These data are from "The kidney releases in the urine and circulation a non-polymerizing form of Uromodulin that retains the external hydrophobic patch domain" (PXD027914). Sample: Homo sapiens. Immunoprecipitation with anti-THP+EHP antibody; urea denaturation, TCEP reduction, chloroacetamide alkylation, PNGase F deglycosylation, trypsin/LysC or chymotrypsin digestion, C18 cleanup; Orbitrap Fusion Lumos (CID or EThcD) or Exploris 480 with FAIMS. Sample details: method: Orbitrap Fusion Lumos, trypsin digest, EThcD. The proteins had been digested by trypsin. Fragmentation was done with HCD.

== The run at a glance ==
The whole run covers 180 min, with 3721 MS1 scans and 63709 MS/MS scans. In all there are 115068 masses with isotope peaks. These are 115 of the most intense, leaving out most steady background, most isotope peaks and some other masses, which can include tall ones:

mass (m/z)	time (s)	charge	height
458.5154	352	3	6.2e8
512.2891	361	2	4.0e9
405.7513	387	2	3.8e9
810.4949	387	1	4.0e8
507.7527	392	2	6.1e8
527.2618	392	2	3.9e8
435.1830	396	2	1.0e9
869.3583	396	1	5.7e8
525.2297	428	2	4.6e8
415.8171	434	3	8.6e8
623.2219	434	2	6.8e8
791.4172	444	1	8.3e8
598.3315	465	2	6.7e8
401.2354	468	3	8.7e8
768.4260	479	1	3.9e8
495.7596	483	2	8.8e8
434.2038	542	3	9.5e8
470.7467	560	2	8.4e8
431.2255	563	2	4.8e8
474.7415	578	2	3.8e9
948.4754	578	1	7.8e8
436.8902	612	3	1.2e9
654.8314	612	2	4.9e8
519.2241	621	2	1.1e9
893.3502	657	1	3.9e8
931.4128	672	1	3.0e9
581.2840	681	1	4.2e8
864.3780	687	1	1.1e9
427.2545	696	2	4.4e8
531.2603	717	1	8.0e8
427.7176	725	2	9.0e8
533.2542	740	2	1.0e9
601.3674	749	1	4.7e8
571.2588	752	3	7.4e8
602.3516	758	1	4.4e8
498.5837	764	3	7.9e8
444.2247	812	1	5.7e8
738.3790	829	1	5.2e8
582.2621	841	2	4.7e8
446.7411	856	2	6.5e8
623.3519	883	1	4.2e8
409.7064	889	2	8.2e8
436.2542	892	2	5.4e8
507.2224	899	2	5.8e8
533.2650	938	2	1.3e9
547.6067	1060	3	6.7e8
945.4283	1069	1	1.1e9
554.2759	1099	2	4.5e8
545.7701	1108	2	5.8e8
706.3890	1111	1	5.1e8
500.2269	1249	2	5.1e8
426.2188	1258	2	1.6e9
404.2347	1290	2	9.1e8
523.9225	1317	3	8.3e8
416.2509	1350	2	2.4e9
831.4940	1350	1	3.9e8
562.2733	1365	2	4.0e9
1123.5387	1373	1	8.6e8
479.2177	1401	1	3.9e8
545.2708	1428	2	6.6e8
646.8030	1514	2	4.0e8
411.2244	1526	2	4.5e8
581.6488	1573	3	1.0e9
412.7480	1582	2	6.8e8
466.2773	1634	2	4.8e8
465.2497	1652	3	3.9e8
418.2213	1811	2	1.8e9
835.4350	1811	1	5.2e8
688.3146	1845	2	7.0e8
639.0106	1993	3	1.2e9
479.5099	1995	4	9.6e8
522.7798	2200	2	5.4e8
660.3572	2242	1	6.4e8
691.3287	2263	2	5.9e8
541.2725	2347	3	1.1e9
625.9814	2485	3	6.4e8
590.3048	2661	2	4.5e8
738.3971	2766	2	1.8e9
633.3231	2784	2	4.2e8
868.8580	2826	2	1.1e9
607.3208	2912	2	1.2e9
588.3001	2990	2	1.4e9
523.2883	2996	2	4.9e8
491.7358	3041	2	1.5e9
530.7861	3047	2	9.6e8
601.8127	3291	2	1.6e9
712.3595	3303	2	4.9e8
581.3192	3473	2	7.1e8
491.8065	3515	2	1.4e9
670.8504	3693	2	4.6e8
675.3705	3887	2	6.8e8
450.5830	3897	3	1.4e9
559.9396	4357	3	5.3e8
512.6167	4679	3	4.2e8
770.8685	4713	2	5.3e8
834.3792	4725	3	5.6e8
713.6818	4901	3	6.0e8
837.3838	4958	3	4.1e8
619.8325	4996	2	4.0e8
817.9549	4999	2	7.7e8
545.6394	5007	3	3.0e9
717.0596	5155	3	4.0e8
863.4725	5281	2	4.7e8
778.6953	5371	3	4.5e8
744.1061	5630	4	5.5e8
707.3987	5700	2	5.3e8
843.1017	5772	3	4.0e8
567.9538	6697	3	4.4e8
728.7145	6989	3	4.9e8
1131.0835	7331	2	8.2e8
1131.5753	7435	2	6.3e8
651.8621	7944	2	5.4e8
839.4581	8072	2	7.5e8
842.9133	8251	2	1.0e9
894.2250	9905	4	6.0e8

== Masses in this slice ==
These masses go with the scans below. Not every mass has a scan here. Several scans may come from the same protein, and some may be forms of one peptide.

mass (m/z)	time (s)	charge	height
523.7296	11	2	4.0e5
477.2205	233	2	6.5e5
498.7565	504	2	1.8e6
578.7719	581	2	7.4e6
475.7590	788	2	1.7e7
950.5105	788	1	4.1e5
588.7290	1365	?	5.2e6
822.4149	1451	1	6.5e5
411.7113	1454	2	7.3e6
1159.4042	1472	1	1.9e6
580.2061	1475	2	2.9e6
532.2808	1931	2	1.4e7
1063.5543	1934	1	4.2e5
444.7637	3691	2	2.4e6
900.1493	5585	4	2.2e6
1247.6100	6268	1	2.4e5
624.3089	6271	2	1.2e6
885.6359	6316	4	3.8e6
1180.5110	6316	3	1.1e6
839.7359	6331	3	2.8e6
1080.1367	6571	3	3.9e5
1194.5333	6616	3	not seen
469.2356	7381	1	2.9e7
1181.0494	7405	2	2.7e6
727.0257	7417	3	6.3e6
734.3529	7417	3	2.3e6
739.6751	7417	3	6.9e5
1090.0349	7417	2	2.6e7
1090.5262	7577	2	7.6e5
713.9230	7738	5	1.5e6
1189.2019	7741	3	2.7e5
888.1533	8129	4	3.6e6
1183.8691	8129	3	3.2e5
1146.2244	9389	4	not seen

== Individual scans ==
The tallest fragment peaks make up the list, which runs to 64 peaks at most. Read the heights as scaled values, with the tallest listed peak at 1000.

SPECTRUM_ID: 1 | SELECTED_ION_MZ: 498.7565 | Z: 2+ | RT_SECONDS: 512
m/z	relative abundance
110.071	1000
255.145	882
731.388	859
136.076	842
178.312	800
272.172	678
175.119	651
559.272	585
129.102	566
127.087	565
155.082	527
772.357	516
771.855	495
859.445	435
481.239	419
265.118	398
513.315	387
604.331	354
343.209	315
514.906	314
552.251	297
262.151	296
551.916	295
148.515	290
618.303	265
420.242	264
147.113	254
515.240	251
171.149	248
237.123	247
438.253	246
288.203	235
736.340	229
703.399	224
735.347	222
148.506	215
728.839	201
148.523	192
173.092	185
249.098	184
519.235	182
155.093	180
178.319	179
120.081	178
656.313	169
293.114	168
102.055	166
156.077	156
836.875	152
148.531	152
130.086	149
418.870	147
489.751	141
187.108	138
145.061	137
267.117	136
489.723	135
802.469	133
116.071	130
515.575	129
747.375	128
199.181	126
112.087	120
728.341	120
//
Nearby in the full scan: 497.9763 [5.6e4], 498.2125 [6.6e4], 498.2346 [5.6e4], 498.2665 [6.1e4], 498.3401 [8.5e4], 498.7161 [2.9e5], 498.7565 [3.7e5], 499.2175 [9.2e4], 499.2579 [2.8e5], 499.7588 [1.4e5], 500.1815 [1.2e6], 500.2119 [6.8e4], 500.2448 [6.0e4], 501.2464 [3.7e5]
Match: HQLVSC(cam)PR, near certain
Fragment matches: immonium H (110.071); immonium R-NH3 (112.087); y1 (175.119); b2-NH3 (249.098); y2-NH3 (255.145); y2 (272.172); prec-H2O^2 (489.751); y4 (519.235); y5 (618.303); y6 (731.388); y7 (859.445)

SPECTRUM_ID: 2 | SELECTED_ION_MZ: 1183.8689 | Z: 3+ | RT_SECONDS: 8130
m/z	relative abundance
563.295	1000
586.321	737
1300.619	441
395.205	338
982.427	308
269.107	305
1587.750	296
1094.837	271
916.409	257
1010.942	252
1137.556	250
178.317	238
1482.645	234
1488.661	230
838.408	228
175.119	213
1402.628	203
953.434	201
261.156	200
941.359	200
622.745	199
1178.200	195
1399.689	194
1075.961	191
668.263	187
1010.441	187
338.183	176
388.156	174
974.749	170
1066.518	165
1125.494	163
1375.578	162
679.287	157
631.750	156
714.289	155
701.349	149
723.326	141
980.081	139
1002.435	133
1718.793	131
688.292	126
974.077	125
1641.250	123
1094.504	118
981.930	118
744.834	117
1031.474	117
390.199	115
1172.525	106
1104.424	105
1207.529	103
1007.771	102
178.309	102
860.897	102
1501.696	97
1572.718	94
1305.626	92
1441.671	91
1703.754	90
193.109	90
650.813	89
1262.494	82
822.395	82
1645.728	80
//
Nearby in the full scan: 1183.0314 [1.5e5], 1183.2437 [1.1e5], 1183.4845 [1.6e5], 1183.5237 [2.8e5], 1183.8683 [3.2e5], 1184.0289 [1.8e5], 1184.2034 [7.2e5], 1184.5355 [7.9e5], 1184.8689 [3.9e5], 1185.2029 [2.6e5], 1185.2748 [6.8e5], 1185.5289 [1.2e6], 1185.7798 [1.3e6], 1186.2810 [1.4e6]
Match: HMHFDGTDYGTLLSQQMGMVYALDHDPVENK, near certain
Fragment matches: y2 (261.156); b2 (269.107); b3-H2O (388.156); y3 (390.199); y5 (586.321); b11-H2O^2 (622.745); b11^2 (631.750); y11^2 (650.813); b5 (668.263); b12-H2O^2 (679.287); b12^2 (688.292); y6 (701.349); b13^2 (744.834); y7 (838.408); b16^2 (916.409); b8 (941.359); y8 (953.434); b17^2 (981.930); b18^2 (1010.441); b18^2 13C (1010.942); y18^2 (1031.474); y9 (1066.518); b19^2 (1075.961); y29^3 (1094.504); y29^3 13C (1094.837); b9 (1104.424); b20^2 (1125.494); y10 (1137.556); prec-NH3^3 (1178.200); b11 (1262.494); y11 (1300.619); b12 (1375.578); y12 (1399.689); y26^2 (1441.671); b26^2 (1482.645); b13 (1488.661); y28^2 (1572.718); y14 (1587.750); y29^2 (1641.250); b15 (1703.754); y15 (1718.793)

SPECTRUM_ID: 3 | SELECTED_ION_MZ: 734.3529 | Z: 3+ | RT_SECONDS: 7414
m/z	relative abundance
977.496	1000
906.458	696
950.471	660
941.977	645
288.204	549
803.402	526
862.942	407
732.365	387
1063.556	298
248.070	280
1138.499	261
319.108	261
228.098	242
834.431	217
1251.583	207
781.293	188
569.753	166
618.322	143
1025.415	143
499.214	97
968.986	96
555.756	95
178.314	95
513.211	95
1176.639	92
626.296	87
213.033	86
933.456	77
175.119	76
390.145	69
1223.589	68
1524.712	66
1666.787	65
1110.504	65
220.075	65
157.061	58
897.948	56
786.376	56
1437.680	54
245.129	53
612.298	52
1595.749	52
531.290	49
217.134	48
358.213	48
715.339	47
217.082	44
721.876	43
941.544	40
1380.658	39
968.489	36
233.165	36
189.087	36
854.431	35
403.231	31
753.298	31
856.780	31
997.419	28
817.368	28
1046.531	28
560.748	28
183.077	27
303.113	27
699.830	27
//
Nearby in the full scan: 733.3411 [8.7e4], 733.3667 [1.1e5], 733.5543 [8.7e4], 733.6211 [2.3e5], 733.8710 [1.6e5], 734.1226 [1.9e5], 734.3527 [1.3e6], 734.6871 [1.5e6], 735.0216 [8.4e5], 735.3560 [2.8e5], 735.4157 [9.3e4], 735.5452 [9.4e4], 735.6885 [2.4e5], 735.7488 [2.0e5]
Match: unidentified

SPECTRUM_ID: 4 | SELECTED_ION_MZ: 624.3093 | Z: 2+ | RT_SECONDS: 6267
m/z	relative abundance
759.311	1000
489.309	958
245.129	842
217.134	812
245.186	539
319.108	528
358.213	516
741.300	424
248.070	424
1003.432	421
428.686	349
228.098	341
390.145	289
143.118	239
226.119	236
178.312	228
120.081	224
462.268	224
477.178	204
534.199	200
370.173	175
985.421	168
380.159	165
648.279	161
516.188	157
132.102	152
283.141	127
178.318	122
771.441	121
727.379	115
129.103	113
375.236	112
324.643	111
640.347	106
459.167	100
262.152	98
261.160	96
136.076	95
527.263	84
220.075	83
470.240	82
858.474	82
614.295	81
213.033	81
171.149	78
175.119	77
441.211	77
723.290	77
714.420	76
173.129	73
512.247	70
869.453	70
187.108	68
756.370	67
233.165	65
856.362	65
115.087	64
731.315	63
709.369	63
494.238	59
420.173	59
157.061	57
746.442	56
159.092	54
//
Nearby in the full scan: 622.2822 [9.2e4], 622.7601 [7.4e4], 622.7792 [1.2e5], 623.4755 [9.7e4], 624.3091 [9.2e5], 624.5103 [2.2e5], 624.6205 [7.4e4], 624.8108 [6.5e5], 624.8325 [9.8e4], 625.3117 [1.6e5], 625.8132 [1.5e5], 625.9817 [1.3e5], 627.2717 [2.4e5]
Match: SC(cam)AASGPQPFLL, near certain
Fragment matches: immonium F (120.081); y1 (132.102); internal-PF-CO (217.134); a2 (220.075); internal-PQ (226.119); internal-FL-CO (233.165); internal-PF (245.129); y2 (245.186); b2 (248.070); internal-FL (261.160); internal-GPQ (283.141); b3 (319.108); internal-PFL (358.213); internal-SGPQ (370.173); b4 (390.145); b5-H2O (459.167); internal-PQPF (470.240); b5 (477.178); y4 (489.309); b6-H2O (516.188); b6 (534.199); y6 (714.420); a8 (731.315); b8-H2O (741.300); b8 (759.311); y7 (771.441); b9 (856.362); y8 (858.474); b10-H2O (985.421); b10 (1003.432)

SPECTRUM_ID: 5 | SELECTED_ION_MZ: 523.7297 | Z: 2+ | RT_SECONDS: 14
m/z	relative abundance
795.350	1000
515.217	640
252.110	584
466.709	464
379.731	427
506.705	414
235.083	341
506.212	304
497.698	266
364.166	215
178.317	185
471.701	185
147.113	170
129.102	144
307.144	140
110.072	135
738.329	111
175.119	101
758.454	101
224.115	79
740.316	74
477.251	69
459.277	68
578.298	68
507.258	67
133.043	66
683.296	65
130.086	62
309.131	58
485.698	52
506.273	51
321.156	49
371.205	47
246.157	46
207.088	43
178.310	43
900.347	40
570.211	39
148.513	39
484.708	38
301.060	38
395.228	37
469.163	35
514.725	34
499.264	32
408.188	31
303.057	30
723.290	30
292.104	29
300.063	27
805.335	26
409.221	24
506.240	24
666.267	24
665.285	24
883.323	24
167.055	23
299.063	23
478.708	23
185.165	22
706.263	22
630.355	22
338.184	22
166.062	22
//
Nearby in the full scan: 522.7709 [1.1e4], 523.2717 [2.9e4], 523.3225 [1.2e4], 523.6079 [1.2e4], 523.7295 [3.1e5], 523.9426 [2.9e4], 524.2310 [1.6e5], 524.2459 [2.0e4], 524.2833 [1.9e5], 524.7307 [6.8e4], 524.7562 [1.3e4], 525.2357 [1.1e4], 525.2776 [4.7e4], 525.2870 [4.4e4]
Match: NHGC(cam)TLGC(cam)K, near certain
Fragment matches: immonium H (110.072); y1-H2O (129.102); y1-NH3 (130.086); immonium C(cam) (133.043); y1 (147.113); a2 (224.115); b4^2 (235.083); b2 (252.110); b3-NH3 (292.104); y2 (307.144); b3 (309.131); y3 (364.166); y8^2 (466.709); b4 (469.163); y4 (477.251); prec-H2O^2 (514.725); prec-NH3^2 (515.217); b5 (570.211); y5 (578.298); b6-H2O (665.285); b6-NH3 (666.267); b6 (683.296); b7-NH3 (723.290); y6 (738.329); b7 (740.316); y7 (795.350); b8-NH3 (883.323); b8 (900.347)

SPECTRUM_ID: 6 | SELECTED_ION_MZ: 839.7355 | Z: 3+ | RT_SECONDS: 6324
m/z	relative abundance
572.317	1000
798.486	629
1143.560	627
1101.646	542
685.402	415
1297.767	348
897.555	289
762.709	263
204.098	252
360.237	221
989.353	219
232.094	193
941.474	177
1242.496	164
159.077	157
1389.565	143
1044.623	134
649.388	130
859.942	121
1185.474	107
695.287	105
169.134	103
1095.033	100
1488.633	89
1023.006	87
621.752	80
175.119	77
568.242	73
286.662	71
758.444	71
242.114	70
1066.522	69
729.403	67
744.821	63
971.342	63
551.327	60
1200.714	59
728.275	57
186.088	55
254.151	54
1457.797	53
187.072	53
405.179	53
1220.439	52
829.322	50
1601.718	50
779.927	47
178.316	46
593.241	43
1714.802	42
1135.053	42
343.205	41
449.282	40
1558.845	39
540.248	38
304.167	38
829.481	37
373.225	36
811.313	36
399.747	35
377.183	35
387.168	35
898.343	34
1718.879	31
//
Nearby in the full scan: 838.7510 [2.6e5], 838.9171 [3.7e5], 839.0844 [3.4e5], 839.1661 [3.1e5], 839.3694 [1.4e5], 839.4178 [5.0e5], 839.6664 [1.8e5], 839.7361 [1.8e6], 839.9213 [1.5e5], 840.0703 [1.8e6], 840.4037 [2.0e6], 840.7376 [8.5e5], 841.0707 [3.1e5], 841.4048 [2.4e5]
Match: no reliable match

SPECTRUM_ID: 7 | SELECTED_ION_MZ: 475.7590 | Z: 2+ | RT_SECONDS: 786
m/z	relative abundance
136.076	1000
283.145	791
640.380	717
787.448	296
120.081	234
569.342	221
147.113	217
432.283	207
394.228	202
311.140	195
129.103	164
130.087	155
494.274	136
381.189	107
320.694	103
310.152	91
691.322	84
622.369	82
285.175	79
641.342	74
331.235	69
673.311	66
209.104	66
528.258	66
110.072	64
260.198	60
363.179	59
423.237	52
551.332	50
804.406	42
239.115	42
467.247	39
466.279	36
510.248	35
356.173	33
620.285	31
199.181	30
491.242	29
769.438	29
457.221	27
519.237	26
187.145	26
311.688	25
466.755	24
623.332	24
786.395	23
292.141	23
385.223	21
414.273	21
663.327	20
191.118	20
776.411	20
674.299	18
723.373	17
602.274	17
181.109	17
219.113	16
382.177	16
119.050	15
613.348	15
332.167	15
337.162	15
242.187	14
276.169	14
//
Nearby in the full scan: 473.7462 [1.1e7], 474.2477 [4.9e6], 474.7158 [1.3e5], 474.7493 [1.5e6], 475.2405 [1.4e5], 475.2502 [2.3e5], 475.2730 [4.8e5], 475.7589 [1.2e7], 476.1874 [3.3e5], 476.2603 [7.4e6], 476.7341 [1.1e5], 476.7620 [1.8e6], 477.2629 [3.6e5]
Match: YFAHTALK, near certain
Fragment matches: immonium H (110.072); immonium F (120.081); y1-H2O (129.103); y1-NH3 (130.087); immonium Y (136.076); y1 (147.113); internal-AH-CO (181.109); internal-FA-CO (191.118); internal-AH (209.104); internal-FA (219.113); internal-HT (239.115); y2-H2O (242.187); y2 (260.198); y5-H2O^2 (276.169); a2 (283.145); y5^2 (285.175); internal-AHT-H2O (292.141); internal-AHT (310.152); b2 (311.140); y6-H2O^2 (311.688); y6^2 (320.694); y3 (331.235); b6-H2O^2 (337.162); internal-FAH (356.173); internal-AHTA (381.189); b3 (382.177); y7-H2O^2 (385.223); y7^2 (394.228); y4-H2O (414.273); internal-HTAL (423.237); y4 (432.283); internal-FAHT (457.221); prec-H2O^2 (466.755); prec-NH3^2 (467.247); a4 (491.242); b4 (519.237); y5-H2O (551.332); y5 (569.342); b5-H2O (602.274); b5 (620.285); y6-H2O (622.369); y6 (640.380); a6 (663.327); b6-H2O (673.311); b6 (691.322); y7-H2O (769.438); a7 (776.411); b7-H2O (786.395); y7 (787.448); b7 (804.406)

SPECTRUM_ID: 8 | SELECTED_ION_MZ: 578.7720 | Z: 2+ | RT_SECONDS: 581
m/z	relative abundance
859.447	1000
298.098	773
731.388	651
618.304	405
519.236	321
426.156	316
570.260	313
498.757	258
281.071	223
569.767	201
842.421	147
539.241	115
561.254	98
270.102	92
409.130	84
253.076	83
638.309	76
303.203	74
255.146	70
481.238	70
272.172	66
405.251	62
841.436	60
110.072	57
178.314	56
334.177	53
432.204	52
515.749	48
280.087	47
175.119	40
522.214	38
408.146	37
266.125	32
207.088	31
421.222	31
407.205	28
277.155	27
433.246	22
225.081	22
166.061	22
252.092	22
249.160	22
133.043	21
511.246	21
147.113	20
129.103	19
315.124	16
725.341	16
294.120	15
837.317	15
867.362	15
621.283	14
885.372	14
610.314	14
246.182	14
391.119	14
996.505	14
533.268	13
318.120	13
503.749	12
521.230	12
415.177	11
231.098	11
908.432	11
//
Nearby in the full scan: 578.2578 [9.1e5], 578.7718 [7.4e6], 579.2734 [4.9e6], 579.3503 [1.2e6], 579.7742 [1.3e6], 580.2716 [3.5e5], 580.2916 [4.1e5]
Compared with scan 1, the neutral mass is about 160.03 Da heavier. Shared peaks include scan 1's y1, y2, y4, y5, y6 and y7.
Match: C(cam)HQLVSC(cam)PR, near certain
Fragment matches: immonium H (110.072); a1 (133.043); y1 (175.119); y2-NH3 (255.146); internal-HQ (266.125); a2 (270.102); y2 (272.172); b2-H2O (280.087); b2 (298.098); b3-H2O (408.146); b3-NH3 (409.130); y3-NH3 (415.177); y7-H2O^2 (421.222); b3 (426.156); y3 (432.204); y8^2 (498.757); a4 (511.246); y4 (519.236); b4-H2O (521.230); b4-NH3 (522.214); b4 (539.241); prec-H2O^2 (569.767); prec-NH3^2 (570.260); a5 (610.314); y5 (618.304); b5-NH3 (621.283); b5 (638.309); b6 (725.341); y6 (731.388); y7-H2O (841.436); y7-NH3 (842.421); y7 (859.447); b7-H2O (867.362); b7 (885.372); y8 (996.505)

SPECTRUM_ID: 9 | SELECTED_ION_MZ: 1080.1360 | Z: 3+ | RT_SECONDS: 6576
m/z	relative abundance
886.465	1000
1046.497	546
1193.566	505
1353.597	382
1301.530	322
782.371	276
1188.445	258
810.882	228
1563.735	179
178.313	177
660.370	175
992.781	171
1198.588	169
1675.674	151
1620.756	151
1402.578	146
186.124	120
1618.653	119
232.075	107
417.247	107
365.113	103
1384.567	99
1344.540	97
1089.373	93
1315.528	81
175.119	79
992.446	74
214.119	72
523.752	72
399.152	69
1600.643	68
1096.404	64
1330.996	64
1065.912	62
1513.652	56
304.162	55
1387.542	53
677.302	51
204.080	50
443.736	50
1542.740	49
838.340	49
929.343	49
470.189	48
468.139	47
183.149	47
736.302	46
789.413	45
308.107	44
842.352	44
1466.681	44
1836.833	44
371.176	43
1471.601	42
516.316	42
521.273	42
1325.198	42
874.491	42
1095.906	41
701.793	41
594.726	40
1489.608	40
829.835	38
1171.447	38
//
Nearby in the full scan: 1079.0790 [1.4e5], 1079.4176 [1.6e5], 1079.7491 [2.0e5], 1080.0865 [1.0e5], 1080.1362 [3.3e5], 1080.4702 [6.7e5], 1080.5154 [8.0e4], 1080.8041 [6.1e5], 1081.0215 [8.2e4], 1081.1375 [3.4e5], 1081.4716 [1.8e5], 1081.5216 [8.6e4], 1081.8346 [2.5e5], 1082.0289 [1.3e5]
Match: NVSEC(cam)SHDC(cam)VLTSEGPLC(cam)FC(cam)PEGSVLER, near certain
Fragment matches: y1 (175.119); a2 (186.124); b2 (214.119); y2 (304.162); internal-C(cam)F (308.107); internal-PLC(cam) (371.176); b7-NH3^2 (399.152); y3 (417.247); y8^2 (443.736); internal-C(cam)FC(cam) (468.139); y4 (516.316); y9^2 (523.752); b10^2 (594.726); y6 (660.370); y11^2 (677.302); b12^2 (701.793); b13-H2O^2 (736.302); y13^2 (782.371); y7 (789.413); y14^2 (810.882); b15-NH3^2 (829.835); b15^2 (838.340); y8 (886.465); b8 (929.343); y9 (1046.497); b9 (1089.373); b10 (1188.445); y10 (1193.566); b11 (1301.530); y11 (1353.597); b12-H2O (1384.567); b12 (1402.578); y12 (1466.681); b13-H2O (1471.601); b13 (1489.608); y13 (1563.735); b14-H2O (1600.643); b14 (1618.653); y14 (1620.756); b15 (1675.674); y16 (1836.833)

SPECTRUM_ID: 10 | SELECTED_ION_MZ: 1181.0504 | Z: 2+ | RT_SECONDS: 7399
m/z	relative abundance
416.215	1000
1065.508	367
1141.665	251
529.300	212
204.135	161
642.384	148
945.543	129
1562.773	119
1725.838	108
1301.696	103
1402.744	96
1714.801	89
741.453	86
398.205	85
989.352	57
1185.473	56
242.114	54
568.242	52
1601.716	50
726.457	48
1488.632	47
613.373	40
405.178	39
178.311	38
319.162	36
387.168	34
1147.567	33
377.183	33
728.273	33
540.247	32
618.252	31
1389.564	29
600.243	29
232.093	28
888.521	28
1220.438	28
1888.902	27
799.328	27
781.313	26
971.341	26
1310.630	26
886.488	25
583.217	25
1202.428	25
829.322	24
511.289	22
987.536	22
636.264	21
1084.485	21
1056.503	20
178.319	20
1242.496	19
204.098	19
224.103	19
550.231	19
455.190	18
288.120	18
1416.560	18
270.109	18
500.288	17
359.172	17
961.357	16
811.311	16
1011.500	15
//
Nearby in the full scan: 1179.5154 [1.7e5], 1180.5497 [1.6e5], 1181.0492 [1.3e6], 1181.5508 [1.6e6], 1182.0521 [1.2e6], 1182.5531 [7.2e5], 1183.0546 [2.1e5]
Match: no peptide assigned

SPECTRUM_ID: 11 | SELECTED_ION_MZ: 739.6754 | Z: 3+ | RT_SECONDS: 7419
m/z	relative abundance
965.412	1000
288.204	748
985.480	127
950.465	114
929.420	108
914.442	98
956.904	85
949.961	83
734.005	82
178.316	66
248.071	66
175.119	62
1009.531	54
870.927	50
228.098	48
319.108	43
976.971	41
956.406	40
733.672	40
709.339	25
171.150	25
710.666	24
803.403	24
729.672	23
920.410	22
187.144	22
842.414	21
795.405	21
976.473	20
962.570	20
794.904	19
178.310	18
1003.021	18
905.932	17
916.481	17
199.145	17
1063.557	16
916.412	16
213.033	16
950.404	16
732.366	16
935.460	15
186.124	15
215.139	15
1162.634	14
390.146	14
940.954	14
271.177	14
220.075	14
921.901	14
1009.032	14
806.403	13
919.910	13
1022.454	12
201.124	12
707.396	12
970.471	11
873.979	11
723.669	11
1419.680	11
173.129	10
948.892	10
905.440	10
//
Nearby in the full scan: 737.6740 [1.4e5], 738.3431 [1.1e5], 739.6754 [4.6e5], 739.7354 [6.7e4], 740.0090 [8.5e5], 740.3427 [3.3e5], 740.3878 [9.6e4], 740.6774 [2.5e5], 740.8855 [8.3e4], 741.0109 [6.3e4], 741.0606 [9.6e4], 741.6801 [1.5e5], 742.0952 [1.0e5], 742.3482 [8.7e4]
Match: no reliable match

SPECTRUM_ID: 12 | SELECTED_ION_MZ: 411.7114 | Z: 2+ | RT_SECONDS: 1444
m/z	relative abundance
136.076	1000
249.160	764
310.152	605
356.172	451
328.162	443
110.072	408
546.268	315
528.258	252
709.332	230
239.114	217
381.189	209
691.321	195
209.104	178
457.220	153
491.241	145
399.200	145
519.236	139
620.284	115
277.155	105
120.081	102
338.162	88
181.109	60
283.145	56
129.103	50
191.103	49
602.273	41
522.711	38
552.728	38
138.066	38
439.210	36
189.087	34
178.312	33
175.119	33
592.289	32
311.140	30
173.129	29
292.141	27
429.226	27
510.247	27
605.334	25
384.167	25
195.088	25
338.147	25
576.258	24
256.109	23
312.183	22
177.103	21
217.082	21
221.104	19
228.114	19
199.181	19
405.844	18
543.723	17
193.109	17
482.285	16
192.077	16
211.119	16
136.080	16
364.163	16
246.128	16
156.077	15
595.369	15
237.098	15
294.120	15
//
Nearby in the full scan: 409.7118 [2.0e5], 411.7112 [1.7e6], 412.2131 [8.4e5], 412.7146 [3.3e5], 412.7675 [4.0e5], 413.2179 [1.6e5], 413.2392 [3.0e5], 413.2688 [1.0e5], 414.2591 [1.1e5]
Match: IYFAHTA, near certain
Fragment matches: immonium H (110.072); immonium F (120.081); immonium Y (136.076); internal-AH-CO (181.109); y2 (191.103); internal-AH (209.104); internal-HT-CO (211.119); internal-HT-H2O (221.104); internal-HT (239.114); a2 (249.160); b2 (277.155); internal-YF-CO (283.145); y3-H2O (310.152); internal-YF (311.140); y3 (328.162); internal-FAH (356.172); y4-H2O (381.189); y4 (399.200); internal-FAHT (457.220); internal-YFAH (519.236); y5-H2O (528.258); y5 (546.268); y6-H2O (691.321); y6 (709.332)

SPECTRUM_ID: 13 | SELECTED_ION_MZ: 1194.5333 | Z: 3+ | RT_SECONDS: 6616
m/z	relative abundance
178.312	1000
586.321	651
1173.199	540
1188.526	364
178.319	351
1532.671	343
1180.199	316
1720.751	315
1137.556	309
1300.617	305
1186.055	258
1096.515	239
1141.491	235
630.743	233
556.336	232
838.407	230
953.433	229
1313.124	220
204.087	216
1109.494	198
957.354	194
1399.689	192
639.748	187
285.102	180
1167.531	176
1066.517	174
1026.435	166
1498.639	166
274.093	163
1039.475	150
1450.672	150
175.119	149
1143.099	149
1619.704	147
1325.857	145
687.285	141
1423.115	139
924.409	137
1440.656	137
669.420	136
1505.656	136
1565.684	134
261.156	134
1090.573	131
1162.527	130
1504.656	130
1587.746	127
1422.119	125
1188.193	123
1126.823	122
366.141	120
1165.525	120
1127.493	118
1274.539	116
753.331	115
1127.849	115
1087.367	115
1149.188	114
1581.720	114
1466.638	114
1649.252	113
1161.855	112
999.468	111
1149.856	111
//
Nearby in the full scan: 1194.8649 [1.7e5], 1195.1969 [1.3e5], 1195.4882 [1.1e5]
Relative to scan 2, this peptide measures about 31.99 Da heavier. The peaks in common include scan 2's y5, y7, y8, y9, y10, y11, y12 and y14. Moved by the same mass, divided by the ion's charge: that scan's b18^2 to 1026.435, b20^2 to 1141.491, b26^2 to 1498.639.
Match: HM(ox)HFDGTDYGTLLSQQM(ox)GMVYALDHDPVENK, near certain
Fragment matches: y2 (261.156); b2 (285.102); y5 (586.321); b11-H2O^2 (630.743); b11^2 (639.748); b12-H2O^2 (687.285); y7 (838.407); b16^2 (924.409); y8 (953.433); b8 (957.354); b18^2 (1026.435); y18^2 (1039.475); y9 (1066.517); y10 (1137.556); b20^2 (1141.491); prec-CH4SO^3 (1173.199); prec-H2O^3 (1188.526); y11 (1300.617); y23^2 (1313.124); y12 (1399.689); y26-H2O^2 (1440.656); b26^2 (1498.639); b13 (1504.656); b13 13C (1505.656); y14 (1587.746); y29^2 (1649.252)

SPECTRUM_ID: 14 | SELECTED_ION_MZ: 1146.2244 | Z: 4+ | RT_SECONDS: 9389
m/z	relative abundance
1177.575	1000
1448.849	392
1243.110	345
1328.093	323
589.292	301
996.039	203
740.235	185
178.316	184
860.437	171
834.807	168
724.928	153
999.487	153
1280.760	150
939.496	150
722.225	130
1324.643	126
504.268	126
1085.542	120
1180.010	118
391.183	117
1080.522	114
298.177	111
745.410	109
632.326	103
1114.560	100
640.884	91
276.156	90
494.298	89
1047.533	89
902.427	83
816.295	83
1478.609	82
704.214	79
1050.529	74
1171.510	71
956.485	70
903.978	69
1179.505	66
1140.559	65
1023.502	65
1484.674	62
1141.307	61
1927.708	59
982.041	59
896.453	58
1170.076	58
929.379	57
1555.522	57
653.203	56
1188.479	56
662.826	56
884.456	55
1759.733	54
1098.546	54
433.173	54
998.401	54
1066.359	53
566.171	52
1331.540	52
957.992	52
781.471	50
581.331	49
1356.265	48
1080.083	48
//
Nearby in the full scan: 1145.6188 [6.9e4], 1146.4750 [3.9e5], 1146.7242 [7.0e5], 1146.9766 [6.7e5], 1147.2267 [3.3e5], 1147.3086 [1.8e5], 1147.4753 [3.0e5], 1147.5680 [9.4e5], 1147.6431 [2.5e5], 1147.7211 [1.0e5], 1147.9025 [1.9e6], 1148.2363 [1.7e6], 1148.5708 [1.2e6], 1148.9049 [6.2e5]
Match: TC(cam)SGC(cam)SSPDNGGC(cam)SQLC(cam)VPLSPVSWEC(cam)DC(cam)FPGYDLQLDEK, very likely
Fragment matches: y2 (276.156); internal-PLS (298.177); y3 (391.183); internal-PGYD (433.173); internal-PLSPV (494.298); y4 (504.268); b5 (566.171); internal-PLSPVS (581.331); y10^2 (589.292); y5 (632.326); b6 (653.203); y11^2 (662.826); b7-H2O (722.225); b7 (740.235); y6 (745.410); y7 (860.437); y8 (1023.502); b10 (1066.359); y9 (1080.522); y10 (1177.575); y19^2 (1179.505); y19^2 13C (1180.010); y11 (1324.643); y22^2 (1328.093); y12 (1484.674); b15 (1555.522); y14 (1759.733); b18 (1927.708)

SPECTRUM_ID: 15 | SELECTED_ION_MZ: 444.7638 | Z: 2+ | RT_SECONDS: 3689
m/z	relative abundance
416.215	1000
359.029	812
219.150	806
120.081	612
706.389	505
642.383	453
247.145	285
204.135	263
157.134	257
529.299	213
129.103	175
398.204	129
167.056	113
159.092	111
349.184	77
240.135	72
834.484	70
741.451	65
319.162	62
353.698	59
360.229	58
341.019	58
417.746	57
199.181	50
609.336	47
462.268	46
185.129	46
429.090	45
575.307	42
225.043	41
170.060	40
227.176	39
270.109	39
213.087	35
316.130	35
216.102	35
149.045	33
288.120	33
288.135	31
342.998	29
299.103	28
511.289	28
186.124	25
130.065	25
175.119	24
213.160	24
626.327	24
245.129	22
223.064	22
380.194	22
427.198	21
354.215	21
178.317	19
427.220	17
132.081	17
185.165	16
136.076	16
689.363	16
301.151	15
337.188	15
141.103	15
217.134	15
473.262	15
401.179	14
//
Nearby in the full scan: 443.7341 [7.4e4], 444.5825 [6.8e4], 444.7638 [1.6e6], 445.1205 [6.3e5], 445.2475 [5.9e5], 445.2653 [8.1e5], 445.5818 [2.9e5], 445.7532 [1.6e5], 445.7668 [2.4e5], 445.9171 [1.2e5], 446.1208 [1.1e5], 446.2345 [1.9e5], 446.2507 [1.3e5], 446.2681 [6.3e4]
Match: FVLLPDGK, near certain
Fragment matches: immonium F (120.081); y1-H2O (129.103); internal-VL-CO (185.165); y2-H2O (186.124); internal-LL-CO (199.181); y2 (204.135); internal-PD (213.087); internal-VL (213.160); a2 (219.150); internal-LL (227.176); b2 (247.145); internal-PDG (270.109); y3-H2O (301.151); y3 (319.162); b3 (360.229); y4-H2O (398.204); y4 (416.215); y5-H2O (511.289); y5 (529.299); y6 (642.383); y7 (741.451)

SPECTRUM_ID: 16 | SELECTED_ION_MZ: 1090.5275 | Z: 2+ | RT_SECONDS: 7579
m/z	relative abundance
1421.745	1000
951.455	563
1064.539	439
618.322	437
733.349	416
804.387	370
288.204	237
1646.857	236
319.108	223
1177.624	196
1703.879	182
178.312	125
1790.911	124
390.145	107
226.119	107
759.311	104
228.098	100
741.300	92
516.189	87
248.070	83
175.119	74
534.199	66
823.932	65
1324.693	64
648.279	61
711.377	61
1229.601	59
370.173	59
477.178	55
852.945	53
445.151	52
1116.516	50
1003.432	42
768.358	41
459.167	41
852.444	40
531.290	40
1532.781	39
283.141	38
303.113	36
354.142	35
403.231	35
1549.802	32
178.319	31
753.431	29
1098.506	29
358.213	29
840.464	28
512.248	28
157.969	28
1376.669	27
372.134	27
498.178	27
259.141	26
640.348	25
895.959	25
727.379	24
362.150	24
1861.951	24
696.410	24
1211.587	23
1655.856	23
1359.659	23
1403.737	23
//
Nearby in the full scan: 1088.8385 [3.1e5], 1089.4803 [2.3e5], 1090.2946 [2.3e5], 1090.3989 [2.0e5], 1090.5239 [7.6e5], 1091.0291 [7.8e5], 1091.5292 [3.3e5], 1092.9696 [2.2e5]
Relative to scan 4, this peptide measures about 932.44 Da heavier. Shared peaks include scan 4's b2, b3, b4, b5, b6, b8 and b10. Moved by the same mass: that scan's y1 to 1064.539 (y9 here), y2 to 1177.624 (y10 here), y4 to 1421.745 (y12 here), y6 to 1646.857 (y14 here), y7 to 1703.879 (y15 here).
Match: SC(cam)AASGPQPFLLFAN(deam)SQDIR, near certain
Fragment matches: y1 (175.119); internal-PQ (226.119); b2 (248.070); internal-GPQ (283.141); y2 (288.204); internal-C(cam)AA (303.113); b3 (319.108); internal-PFL (358.213); a4 (362.150); internal-SGPQ (370.173); b4-H2O (372.134); b4 (390.145); y3 (403.231); b5-H2O (459.167); b5 (477.178); b6-H2O (516.189); y4 (531.290); b6 (534.199); y5 (618.322); internal-PQPFLL (696.410); y12^2 (711.377); y6 (733.349); b8-H2O (741.300); b8 (759.311); y7 (804.387); y14^2 (823.932); y15^2 (852.444); y15^2 13C (852.945); y16^2 (895.959); y8 (951.455); b10 (1003.432); y9 (1064.539); b11-H2O (1098.506); b11 (1116.516); y10 (1177.624); b12-H2O (1211.587); b12 (1229.601); y11 (1324.693); b13 (1376.669); y12-H2O (1403.737); y12 (1421.745); y13-NH3 (1532.781); y13 (1549.802); y14 (1646.857); y15 (1703.879); y16 (1790.911); y17 (1861.951)

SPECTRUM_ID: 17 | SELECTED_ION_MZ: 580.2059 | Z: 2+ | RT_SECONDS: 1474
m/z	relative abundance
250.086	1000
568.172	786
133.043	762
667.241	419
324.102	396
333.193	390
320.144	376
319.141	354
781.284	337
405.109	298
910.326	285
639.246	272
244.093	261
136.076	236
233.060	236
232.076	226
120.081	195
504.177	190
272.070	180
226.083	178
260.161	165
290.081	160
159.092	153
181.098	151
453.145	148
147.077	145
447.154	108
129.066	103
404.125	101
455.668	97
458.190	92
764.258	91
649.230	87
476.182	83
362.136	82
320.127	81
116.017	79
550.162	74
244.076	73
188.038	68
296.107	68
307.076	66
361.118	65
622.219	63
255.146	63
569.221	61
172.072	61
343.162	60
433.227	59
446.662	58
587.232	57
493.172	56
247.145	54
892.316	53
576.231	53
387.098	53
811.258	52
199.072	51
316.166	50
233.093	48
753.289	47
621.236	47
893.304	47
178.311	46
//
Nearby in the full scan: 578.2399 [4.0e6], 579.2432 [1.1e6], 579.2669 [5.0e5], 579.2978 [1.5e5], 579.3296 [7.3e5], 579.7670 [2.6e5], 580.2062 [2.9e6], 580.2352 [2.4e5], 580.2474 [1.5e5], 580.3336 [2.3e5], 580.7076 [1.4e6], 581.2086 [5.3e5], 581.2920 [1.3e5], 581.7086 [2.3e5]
Match: YC(cam)EDVNEC(cam)A, near certain
Fragment matches: immonium C(cam) (133.043); immonium Y (136.076); y2-H2O (232.076); y2 (250.086); a2 (296.107); b2 (324.102); internal-VNE (343.162); y3-H2O (361.118); internal-C(cam)ED-H2O (387.098); internal-NEC(cam) (404.125); internal-C(cam)ED (405.109); b3 (453.145); internal-EDVN (458.190); y4 (493.172); internal-C(cam)EDV (504.177); b4-H2O (550.162); b4 (568.172); a5 (639.246); b5-H2O (649.230); b5 (667.241); a6 (753.289); b6-NH3 (764.258); b6 (781.284); b7-H2O (892.316); b7-NH3 (893.304); b7 (910.326)

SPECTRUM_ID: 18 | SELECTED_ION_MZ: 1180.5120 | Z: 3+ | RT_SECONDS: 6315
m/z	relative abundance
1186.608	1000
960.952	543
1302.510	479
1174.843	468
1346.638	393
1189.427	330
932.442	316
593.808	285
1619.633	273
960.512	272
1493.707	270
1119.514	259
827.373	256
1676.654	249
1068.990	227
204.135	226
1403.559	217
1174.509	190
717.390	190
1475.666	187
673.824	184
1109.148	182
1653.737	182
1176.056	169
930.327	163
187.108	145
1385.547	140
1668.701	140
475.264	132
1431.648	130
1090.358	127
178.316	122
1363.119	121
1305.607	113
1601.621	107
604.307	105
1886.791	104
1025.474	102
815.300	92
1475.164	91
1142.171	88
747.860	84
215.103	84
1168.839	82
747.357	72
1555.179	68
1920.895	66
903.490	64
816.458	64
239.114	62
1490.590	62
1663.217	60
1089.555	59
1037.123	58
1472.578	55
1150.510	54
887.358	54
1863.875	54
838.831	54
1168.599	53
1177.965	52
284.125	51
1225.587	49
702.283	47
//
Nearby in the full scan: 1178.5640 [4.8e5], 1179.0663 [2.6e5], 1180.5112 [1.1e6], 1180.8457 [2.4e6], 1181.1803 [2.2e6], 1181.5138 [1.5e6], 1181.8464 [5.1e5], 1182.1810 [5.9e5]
Match: N(deam)VSEC(cam)SHDC(cam)VLTSEGPLC(cam)FC(cam)PEGSVLERDGK, near certain
Fragment matches: a2 (187.108); y2 (204.135); b2 (215.103); b3-H2O (284.125); y4 (475.264); y11^2 (593.808); y5 (604.307); y12^2 (673.824); b12^2 (702.283); y6 (717.390); y13^2 (747.357); y13^2 13C (747.860); b7 (815.300); y7 (816.458); y14^2 (827.373); b15^2 (838.831); b16^2 (887.358); y8 (903.490); b8 (930.327); y16^2 (932.442); y9 (960.512); y17^2 (960.952); y18^2 (1025.474); y19^2 (1068.990); y10 (1089.555); b9 (1090.358); y29^3 (1109.148); y20^2 (1119.514); y30^3 (1142.171); y11-H2O (1168.599); prec-H2O^3 (1174.509); prec-NH3^3 (1174.843); y21^2 (1176.056); y11 (1186.608); b10 (1189.427); y22^2 (1225.587); b11 (1302.510); y23^2 (1305.607); y12 (1346.638); y24^2 (1363.119); b12-H2O (1385.547); b12 (1403.559); y25^2 (1431.648); b13-H2O (1472.578); y26^2 (1475.164); y26^2 13C (1475.666); b13 (1490.590); y13 (1493.707); y27^2 (1555.179); b14-H2O (1601.621); b14 (1619.633); y14 (1653.737); y29^2 (1663.217); b29^2 (1668.701); b15 (1676.654); y16 (1863.875); b17 (1886.791); y17 (1920.895)

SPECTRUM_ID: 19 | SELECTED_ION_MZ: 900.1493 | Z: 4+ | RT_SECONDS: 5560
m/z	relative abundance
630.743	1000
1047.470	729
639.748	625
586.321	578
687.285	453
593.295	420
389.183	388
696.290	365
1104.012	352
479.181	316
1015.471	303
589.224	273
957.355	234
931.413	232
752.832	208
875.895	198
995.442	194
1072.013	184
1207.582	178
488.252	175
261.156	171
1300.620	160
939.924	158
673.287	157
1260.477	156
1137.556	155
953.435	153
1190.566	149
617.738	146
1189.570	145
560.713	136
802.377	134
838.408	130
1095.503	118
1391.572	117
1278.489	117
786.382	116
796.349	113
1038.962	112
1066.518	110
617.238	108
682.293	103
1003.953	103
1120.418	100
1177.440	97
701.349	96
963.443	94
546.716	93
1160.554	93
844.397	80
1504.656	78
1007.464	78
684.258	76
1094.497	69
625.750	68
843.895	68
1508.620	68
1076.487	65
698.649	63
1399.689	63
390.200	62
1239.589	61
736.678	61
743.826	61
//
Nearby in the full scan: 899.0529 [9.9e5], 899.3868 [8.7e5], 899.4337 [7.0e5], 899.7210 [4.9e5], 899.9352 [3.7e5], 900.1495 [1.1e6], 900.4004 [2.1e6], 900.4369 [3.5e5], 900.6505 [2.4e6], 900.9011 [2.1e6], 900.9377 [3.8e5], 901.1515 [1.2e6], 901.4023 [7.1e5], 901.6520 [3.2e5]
Match: HM(ox)HFDGTDYGTLLSQQMGM(diox)VYALDHDPVENK, toss-up; HM(ox)HFDGTDYGTLLSQQM(diox)GMVYALDHDPVENK, toss-up
The site of the modification is ambiguous.
Fragment matches, taking the likeliest candidate: y2 (261.156); y3 (390.200); b8^2 (479.181); b9^2 (560.713); y5 (586.321); b10^2 (589.224); b11-H2O^2 (630.743); b11^2 (639.748); b5 (684.258); b12-H2O^2 (687.285); b12^2 (696.290); y18^3 (698.649); y6 (701.349); b13-H2O^2 (743.826); b13^2 (752.832); b14^2 (796.349); y7 (838.408); y15^2 (875.895); y16-NH3^2 (931.413); y16^2 (939.924); y8 (953.435); b8 (957.355); y17-NH3^2 (995.442); y17^2 (1003.953); y18-NH3^2 (1038.962); y18^2 (1047.470); y9 (1066.518); y19-NH3^2 (1095.503); y19^2 (1104.012); b9 (1120.418); y10 (1137.556); y20^2 (1160.554); b10 (1177.440); y22^2 (1239.589); b11-H2O (1260.477); b11 (1278.489); y11 (1300.620); b12 (1391.572); y12 (1399.689); b13 (1504.656)

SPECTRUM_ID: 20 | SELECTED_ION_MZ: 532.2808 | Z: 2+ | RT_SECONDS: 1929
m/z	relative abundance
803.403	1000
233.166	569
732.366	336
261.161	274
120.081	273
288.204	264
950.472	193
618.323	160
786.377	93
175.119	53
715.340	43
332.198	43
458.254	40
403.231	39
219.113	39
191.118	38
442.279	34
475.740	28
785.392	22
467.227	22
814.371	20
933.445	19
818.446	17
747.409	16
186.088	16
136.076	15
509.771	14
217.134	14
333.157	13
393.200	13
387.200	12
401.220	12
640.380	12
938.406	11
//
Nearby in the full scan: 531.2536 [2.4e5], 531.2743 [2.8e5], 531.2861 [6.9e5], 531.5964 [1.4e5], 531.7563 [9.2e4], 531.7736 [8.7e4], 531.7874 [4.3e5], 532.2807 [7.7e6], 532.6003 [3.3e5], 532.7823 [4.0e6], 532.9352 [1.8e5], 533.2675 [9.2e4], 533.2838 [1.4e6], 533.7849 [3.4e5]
Against scan 16, the neutral mass is about 1116.49 Da lighter. Recurring here: scan 16's y1, y2, y3 and y5.
Match: LFANSQDIR, near certain
Fragment matches: immonium F (120.081); y1 (175.119); internal-AN (186.088); internal-FA-CO (191.118); internal-FA (219.113); a2 (233.166); b2 (261.161); y2 (288.204); b3 (332.198); internal-FAN (333.157); y7-H2O^2 (393.200); y3 (403.231); y8-NH3^2 (467.227); y8^2 (475.740); y5 (618.323); y6-NH3 (715.340); y6 (732.366); y7-H2O (785.392); y7-NH3 (786.377); y7 (803.403); y8-NH3 (933.445); y8 (950.472)

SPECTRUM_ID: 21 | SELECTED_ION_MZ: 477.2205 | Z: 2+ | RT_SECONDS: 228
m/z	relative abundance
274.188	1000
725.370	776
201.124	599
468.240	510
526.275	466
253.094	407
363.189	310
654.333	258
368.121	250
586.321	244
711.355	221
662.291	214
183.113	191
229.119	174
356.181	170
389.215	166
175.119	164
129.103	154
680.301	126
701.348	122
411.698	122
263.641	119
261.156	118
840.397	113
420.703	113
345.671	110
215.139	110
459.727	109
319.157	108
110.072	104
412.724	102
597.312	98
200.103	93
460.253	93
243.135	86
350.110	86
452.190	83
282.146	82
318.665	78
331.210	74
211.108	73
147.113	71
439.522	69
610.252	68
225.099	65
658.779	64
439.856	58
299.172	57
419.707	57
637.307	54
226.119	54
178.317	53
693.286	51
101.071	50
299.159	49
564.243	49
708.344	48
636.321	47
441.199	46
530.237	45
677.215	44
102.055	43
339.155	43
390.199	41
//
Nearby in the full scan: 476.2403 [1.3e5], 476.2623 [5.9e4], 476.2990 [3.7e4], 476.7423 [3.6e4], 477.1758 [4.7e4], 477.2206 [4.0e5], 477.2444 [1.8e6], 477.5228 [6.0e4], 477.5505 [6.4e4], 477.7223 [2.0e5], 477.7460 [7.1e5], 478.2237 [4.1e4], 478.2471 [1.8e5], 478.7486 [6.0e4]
Relative to scan 2, this peptide measures about 2596.16 Da lighter. Shared peaks include scan 2's y2, y3, y5 and y6.
Match: DHDPVENK, near certain
Fragment matches: immonium E (102.055); immonium H (110.072); y1-H2O (129.103); y1 (147.113); a2 (225.099); b2 (253.094); y2 (261.156); b3-H2O (350.110); b3 (368.121); y3 (390.199); y7^2 (419.707); b5 (564.243); y5 (586.321); b6 (693.286); y6 (701.348)

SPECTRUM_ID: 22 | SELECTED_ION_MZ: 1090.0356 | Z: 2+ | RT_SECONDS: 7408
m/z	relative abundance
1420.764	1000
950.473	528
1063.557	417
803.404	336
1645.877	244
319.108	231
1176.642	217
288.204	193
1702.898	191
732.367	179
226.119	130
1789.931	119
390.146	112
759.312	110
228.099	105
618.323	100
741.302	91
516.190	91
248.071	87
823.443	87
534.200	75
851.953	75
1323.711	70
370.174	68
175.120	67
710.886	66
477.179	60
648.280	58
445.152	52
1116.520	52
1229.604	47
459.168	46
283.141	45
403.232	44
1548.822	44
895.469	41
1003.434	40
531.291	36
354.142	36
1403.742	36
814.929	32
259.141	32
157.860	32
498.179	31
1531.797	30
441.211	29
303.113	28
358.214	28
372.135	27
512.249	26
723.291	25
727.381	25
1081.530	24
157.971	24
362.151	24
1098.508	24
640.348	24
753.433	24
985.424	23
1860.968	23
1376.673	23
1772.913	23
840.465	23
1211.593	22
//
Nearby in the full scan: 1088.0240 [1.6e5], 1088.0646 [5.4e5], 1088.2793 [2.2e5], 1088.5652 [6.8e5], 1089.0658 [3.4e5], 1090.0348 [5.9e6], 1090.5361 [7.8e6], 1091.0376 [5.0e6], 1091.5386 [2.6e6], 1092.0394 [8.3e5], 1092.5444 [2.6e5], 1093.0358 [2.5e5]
Against scan 16, the neutral mass is about 0.98 Da lighter. The peaks in common include scan 16's b11, b12, b13, y1, y2, y3, y4 and y5. Moved by the same mass: scan 16's y6 to 732.367, y7 to 803.404, y8 to 950.473, y9 to 1063.557, y10 to 1176.642.
Match: SC(cam)AASGPQPFLLFANSQDIR, near certain
Fragment matches: y1 (175.120); internal-PQ (226.119); b2 (248.071); internal-GPQ (283.141); y2 (288.204); internal-C(cam)AA (303.113); b3 (319.108); internal-PFL (358.214); a4 (362.151); internal-SGPQ (370.174); b4-H2O (372.135); b4 (390.146); y3 (403.232); b5-H2O (459.168); b5 (477.179); b6-H2O (516.190); y4 (531.291); b6 (534.200); y5 (618.323); y12^2 (710.886); y6 (732.367); b8-H2O (741.302); b8 (759.312); y7 (803.404); y14-NH3^2 (814.929); y14^2 (823.443); y15^2 (851.953); y16^2 (895.469); y8 (950.473); b10-H2O (985.424); b10 (1003.434); y9 (1063.557); prec-NH3^2 (1081.530); b11-H2O (1098.508); b11 (1116.520); y10 (1176.642); b12-H2O (1211.593); b12 (1229.604); y11 (1323.711); b13 (1376.673); y12-NH3 (1403.742); y12 (1420.764); y13-NH3 (1531.797); y13 (1548.822); y14 (1645.877); y15 (1702.898); y16-NH3 (1772.913); y16 (1789.931); y17 (1860.968)

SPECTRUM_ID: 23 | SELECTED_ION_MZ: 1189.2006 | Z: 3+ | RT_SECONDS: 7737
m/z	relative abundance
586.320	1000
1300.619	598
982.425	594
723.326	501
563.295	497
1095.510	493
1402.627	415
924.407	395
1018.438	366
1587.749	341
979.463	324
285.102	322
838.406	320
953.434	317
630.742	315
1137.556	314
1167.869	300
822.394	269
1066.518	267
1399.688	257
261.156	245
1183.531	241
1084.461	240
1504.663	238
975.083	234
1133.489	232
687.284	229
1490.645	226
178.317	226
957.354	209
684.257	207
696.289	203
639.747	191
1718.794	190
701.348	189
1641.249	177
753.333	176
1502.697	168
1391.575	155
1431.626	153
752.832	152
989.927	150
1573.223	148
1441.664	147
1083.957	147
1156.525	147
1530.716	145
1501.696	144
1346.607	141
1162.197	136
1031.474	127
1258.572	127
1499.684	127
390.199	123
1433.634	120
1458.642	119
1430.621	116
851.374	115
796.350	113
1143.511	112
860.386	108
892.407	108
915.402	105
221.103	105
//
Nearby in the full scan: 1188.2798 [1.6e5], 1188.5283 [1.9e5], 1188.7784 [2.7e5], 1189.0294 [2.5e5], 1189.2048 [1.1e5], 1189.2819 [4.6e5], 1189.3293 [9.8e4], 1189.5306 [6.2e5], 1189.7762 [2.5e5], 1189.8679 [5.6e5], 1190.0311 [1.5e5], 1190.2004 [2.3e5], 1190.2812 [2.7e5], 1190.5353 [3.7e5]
Compared with scan 13, the neutral mass is about 16.00 Da lighter. The peaks in common include scan 13's y5, y7, y8, y9, y10, y11, y12 and y14. Moved by the same mass, divided by the ion's charge: scan 13's b18^2 to 1018.438, b20^2 to 1133.489, b26^2 to 1490.645, y18^2 to 1031.474, y29^2 to 1641.249.
Match: HM(ox)HFDGTDYGTLLSQQMGMVYALDHDPVENK, near certain
Fragment matches: b2-CH4SO (221.103); y2 (261.156); b2 (285.102); y3 (390.199); y5 (586.320); b11-H2O^2 (630.742); b11^2 (639.747); b5 (684.257); b12-H2O^2 (687.284); b12^2 (696.289); y6 (701.348); b13^2 (752.832); b13^2 13C (753.333); b14^2 (796.350); y7 (838.406); b15-H2O^2 (851.374); b16-H2O^2 (915.402); b16^2 (924.407); y8 (953.434); b8 (957.354); b17^2 (989.927); b18^2 (1018.438); y18^2 (1031.474); y9 (1066.518); b19^2 (1083.957); b19^2 13C (1084.461); b20^2 (1133.489); y10 (1137.556); y30^3 (1143.511); prec-CH4SO^3 (1167.869); prec-NH3^3 (1183.531); y11 (1300.619); b12 (1391.575); y12 (1399.688); y26^2 (1441.664); b26^2 (1490.645); b13 (1504.663); y13 (1530.716); y14 (1587.749); y29^2 (1641.249); y15 (1718.794)

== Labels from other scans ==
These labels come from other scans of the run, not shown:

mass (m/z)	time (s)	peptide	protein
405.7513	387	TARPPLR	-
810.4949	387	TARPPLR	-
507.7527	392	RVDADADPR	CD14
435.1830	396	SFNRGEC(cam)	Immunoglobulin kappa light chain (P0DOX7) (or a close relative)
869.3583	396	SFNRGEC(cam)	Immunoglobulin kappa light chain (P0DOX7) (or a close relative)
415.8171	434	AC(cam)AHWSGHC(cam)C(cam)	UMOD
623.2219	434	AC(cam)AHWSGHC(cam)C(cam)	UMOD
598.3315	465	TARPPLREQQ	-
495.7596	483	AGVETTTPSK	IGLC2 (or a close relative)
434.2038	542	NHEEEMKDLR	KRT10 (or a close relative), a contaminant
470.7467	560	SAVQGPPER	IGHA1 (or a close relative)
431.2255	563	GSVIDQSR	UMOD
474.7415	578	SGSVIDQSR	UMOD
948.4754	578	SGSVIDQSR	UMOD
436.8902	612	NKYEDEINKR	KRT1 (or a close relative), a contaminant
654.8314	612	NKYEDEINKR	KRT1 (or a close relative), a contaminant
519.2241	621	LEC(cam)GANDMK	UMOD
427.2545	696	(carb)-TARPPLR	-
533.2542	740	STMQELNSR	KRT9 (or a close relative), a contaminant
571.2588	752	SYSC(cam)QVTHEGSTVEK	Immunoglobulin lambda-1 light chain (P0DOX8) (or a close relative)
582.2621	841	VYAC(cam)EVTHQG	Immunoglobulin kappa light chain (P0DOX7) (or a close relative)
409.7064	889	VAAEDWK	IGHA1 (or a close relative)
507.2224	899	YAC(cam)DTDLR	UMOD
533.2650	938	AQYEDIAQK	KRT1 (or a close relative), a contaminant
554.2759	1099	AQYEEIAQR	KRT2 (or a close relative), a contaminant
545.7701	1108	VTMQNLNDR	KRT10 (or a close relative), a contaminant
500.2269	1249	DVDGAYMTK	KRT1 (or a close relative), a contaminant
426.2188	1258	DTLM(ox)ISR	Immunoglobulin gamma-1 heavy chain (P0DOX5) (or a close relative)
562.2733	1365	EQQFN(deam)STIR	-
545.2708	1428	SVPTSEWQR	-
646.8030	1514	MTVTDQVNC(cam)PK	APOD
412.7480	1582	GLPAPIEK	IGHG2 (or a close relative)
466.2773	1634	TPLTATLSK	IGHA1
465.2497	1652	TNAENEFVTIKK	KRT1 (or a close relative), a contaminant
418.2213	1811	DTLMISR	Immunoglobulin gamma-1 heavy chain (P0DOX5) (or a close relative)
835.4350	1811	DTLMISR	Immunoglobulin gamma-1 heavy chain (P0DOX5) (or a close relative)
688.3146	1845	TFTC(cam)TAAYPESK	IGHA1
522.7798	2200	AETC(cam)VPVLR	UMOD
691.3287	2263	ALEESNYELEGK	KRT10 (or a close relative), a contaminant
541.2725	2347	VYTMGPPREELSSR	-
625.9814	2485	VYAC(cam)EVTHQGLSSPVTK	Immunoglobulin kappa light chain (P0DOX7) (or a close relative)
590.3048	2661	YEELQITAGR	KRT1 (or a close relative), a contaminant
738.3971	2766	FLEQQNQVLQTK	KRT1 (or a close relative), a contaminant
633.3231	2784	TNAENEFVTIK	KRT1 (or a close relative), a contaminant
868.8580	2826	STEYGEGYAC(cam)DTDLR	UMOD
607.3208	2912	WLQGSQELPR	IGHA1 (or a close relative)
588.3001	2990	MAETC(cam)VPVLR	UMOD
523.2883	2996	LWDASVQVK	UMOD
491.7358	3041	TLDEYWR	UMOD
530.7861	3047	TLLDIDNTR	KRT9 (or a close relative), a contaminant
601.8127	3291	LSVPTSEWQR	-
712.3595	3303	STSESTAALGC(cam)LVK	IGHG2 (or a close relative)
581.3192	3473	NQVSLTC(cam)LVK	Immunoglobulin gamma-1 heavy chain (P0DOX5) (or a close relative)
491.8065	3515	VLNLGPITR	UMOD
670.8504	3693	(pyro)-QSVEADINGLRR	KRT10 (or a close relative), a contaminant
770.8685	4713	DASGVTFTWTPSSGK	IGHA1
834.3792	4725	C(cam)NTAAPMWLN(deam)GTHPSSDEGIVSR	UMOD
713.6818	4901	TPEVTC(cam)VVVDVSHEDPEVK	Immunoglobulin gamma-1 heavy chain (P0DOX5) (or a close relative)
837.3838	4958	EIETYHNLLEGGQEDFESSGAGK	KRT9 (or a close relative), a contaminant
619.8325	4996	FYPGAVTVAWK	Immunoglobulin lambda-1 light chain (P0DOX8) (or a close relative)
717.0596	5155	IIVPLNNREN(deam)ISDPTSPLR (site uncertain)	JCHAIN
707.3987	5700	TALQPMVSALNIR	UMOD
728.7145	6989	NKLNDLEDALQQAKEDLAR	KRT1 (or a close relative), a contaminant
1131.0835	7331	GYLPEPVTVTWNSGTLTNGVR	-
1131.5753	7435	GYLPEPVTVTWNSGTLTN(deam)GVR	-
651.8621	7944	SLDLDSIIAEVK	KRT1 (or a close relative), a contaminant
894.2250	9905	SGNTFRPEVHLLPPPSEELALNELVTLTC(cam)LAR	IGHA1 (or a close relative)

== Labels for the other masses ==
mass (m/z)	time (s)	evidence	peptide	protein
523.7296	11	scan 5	NHGC(cam)TLGC(cam)K	EGF
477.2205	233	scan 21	DHDPVENK	EGF
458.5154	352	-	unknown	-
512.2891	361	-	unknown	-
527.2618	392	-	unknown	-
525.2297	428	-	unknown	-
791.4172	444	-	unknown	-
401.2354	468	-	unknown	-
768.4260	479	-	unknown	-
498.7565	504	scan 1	HQLVSC(cam)PR	EGF
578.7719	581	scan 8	C(cam)HQLVSC(cam)PR	EGF
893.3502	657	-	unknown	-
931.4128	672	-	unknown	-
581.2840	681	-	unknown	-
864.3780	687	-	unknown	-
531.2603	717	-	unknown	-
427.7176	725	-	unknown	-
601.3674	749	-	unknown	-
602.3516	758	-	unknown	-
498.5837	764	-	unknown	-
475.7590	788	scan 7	YFAHTALK	EGF
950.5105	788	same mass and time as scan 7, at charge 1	YFAHTALK	EGF
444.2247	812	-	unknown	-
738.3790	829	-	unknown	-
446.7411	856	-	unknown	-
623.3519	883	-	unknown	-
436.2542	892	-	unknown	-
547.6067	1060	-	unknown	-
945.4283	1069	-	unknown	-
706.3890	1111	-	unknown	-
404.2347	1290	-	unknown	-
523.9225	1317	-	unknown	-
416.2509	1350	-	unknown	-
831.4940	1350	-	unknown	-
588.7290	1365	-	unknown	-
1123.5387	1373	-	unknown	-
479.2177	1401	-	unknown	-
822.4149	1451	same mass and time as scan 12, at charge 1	IYFAHTA	EGF
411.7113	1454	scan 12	IYFAHTA	EGF
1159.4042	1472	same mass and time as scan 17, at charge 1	YC(cam)EDVNEC(cam)A	EGF
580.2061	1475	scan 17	YC(cam)EDVNEC(cam)A	EGF
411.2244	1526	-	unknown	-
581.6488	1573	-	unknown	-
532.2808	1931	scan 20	LFANSQDIR	EGF
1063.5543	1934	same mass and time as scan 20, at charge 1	LFANSQDIR	EGF
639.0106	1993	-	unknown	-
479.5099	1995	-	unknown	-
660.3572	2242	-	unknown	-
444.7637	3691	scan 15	FVLLPDGK	EGF
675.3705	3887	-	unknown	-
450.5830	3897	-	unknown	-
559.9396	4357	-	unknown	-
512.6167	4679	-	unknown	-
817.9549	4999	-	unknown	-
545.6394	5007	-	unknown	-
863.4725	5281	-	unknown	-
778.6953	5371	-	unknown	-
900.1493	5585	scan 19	HM(ox)HFDGTDYGTLLSQQMGM(diox)VYALDHDPVENK (site uncertain)	EGF
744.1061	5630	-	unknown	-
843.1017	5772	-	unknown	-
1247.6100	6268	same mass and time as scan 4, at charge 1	SC(cam)AASGPQPFLL	EGF
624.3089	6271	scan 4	SC(cam)AASGPQPFLL	EGF
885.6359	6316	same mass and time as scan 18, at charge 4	N(deam)VSEC(cam)SHDC(cam)VLTSEGPLC(cam)FC(cam)PEGSVLERDGK	EGF
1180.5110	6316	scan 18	N(deam)VSEC(cam)SHDC(cam)VLTSEGPLC(cam)FC(cam)PEGSVLERDGK	EGF
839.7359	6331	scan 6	unknown	-
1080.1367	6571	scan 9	NVSEC(cam)SHDC(cam)VLTSEGPLC(cam)FC(cam)PEGSVLER	EGF
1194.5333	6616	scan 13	HM(ox)HFDGTDYGTLLSQQM(ox)GMVYALDHDPVENK	EGF
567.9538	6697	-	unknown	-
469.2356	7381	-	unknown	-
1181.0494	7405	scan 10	unknown	-
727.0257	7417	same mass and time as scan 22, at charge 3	SC(cam)AASGPQPFLLFANSQDIR	EGF
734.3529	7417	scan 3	unknown	-
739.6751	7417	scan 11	unknown	-
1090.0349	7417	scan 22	SC(cam)AASGPQPFLLFANSQDIR	EGF
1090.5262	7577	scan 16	SC(cam)AASGPQPFLLFAN(deam)SQDIR	EGF
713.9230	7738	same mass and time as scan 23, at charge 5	HM(ox)HFDGTDYGTLLSQQMGMVYALDHDPVENK	EGF
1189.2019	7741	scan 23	HM(ox)HFDGTDYGTLLSQQMGMVYALDHDPVENK	EGF
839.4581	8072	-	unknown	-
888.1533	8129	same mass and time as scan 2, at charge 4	HMHFDGTDYGTLLSQQMGMVYALDHDPVENK	EGF
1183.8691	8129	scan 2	HMHFDGTDYGTLLSQQMGMVYALDHDPVENK	EGF
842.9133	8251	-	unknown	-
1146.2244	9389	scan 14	TC(cam)SGC(cam)SSPDNGGC(cam)SQLC(cam)VPLSPVSWEC(cam)DC(cam)FPGYDLQLDEK	EGF

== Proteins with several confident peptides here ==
- Scans 1, 2, 4, 5, 7, 8, 9, 12, 13, 14, 15, 16, 17, 18, 19, 20, 21, 22 and 23: 15 peptides of Pro-epidermal growth factor (EGF, P01133). These scans cover residues 353-361, 364-372, 386-393 and 395-534 of its 1207 residues.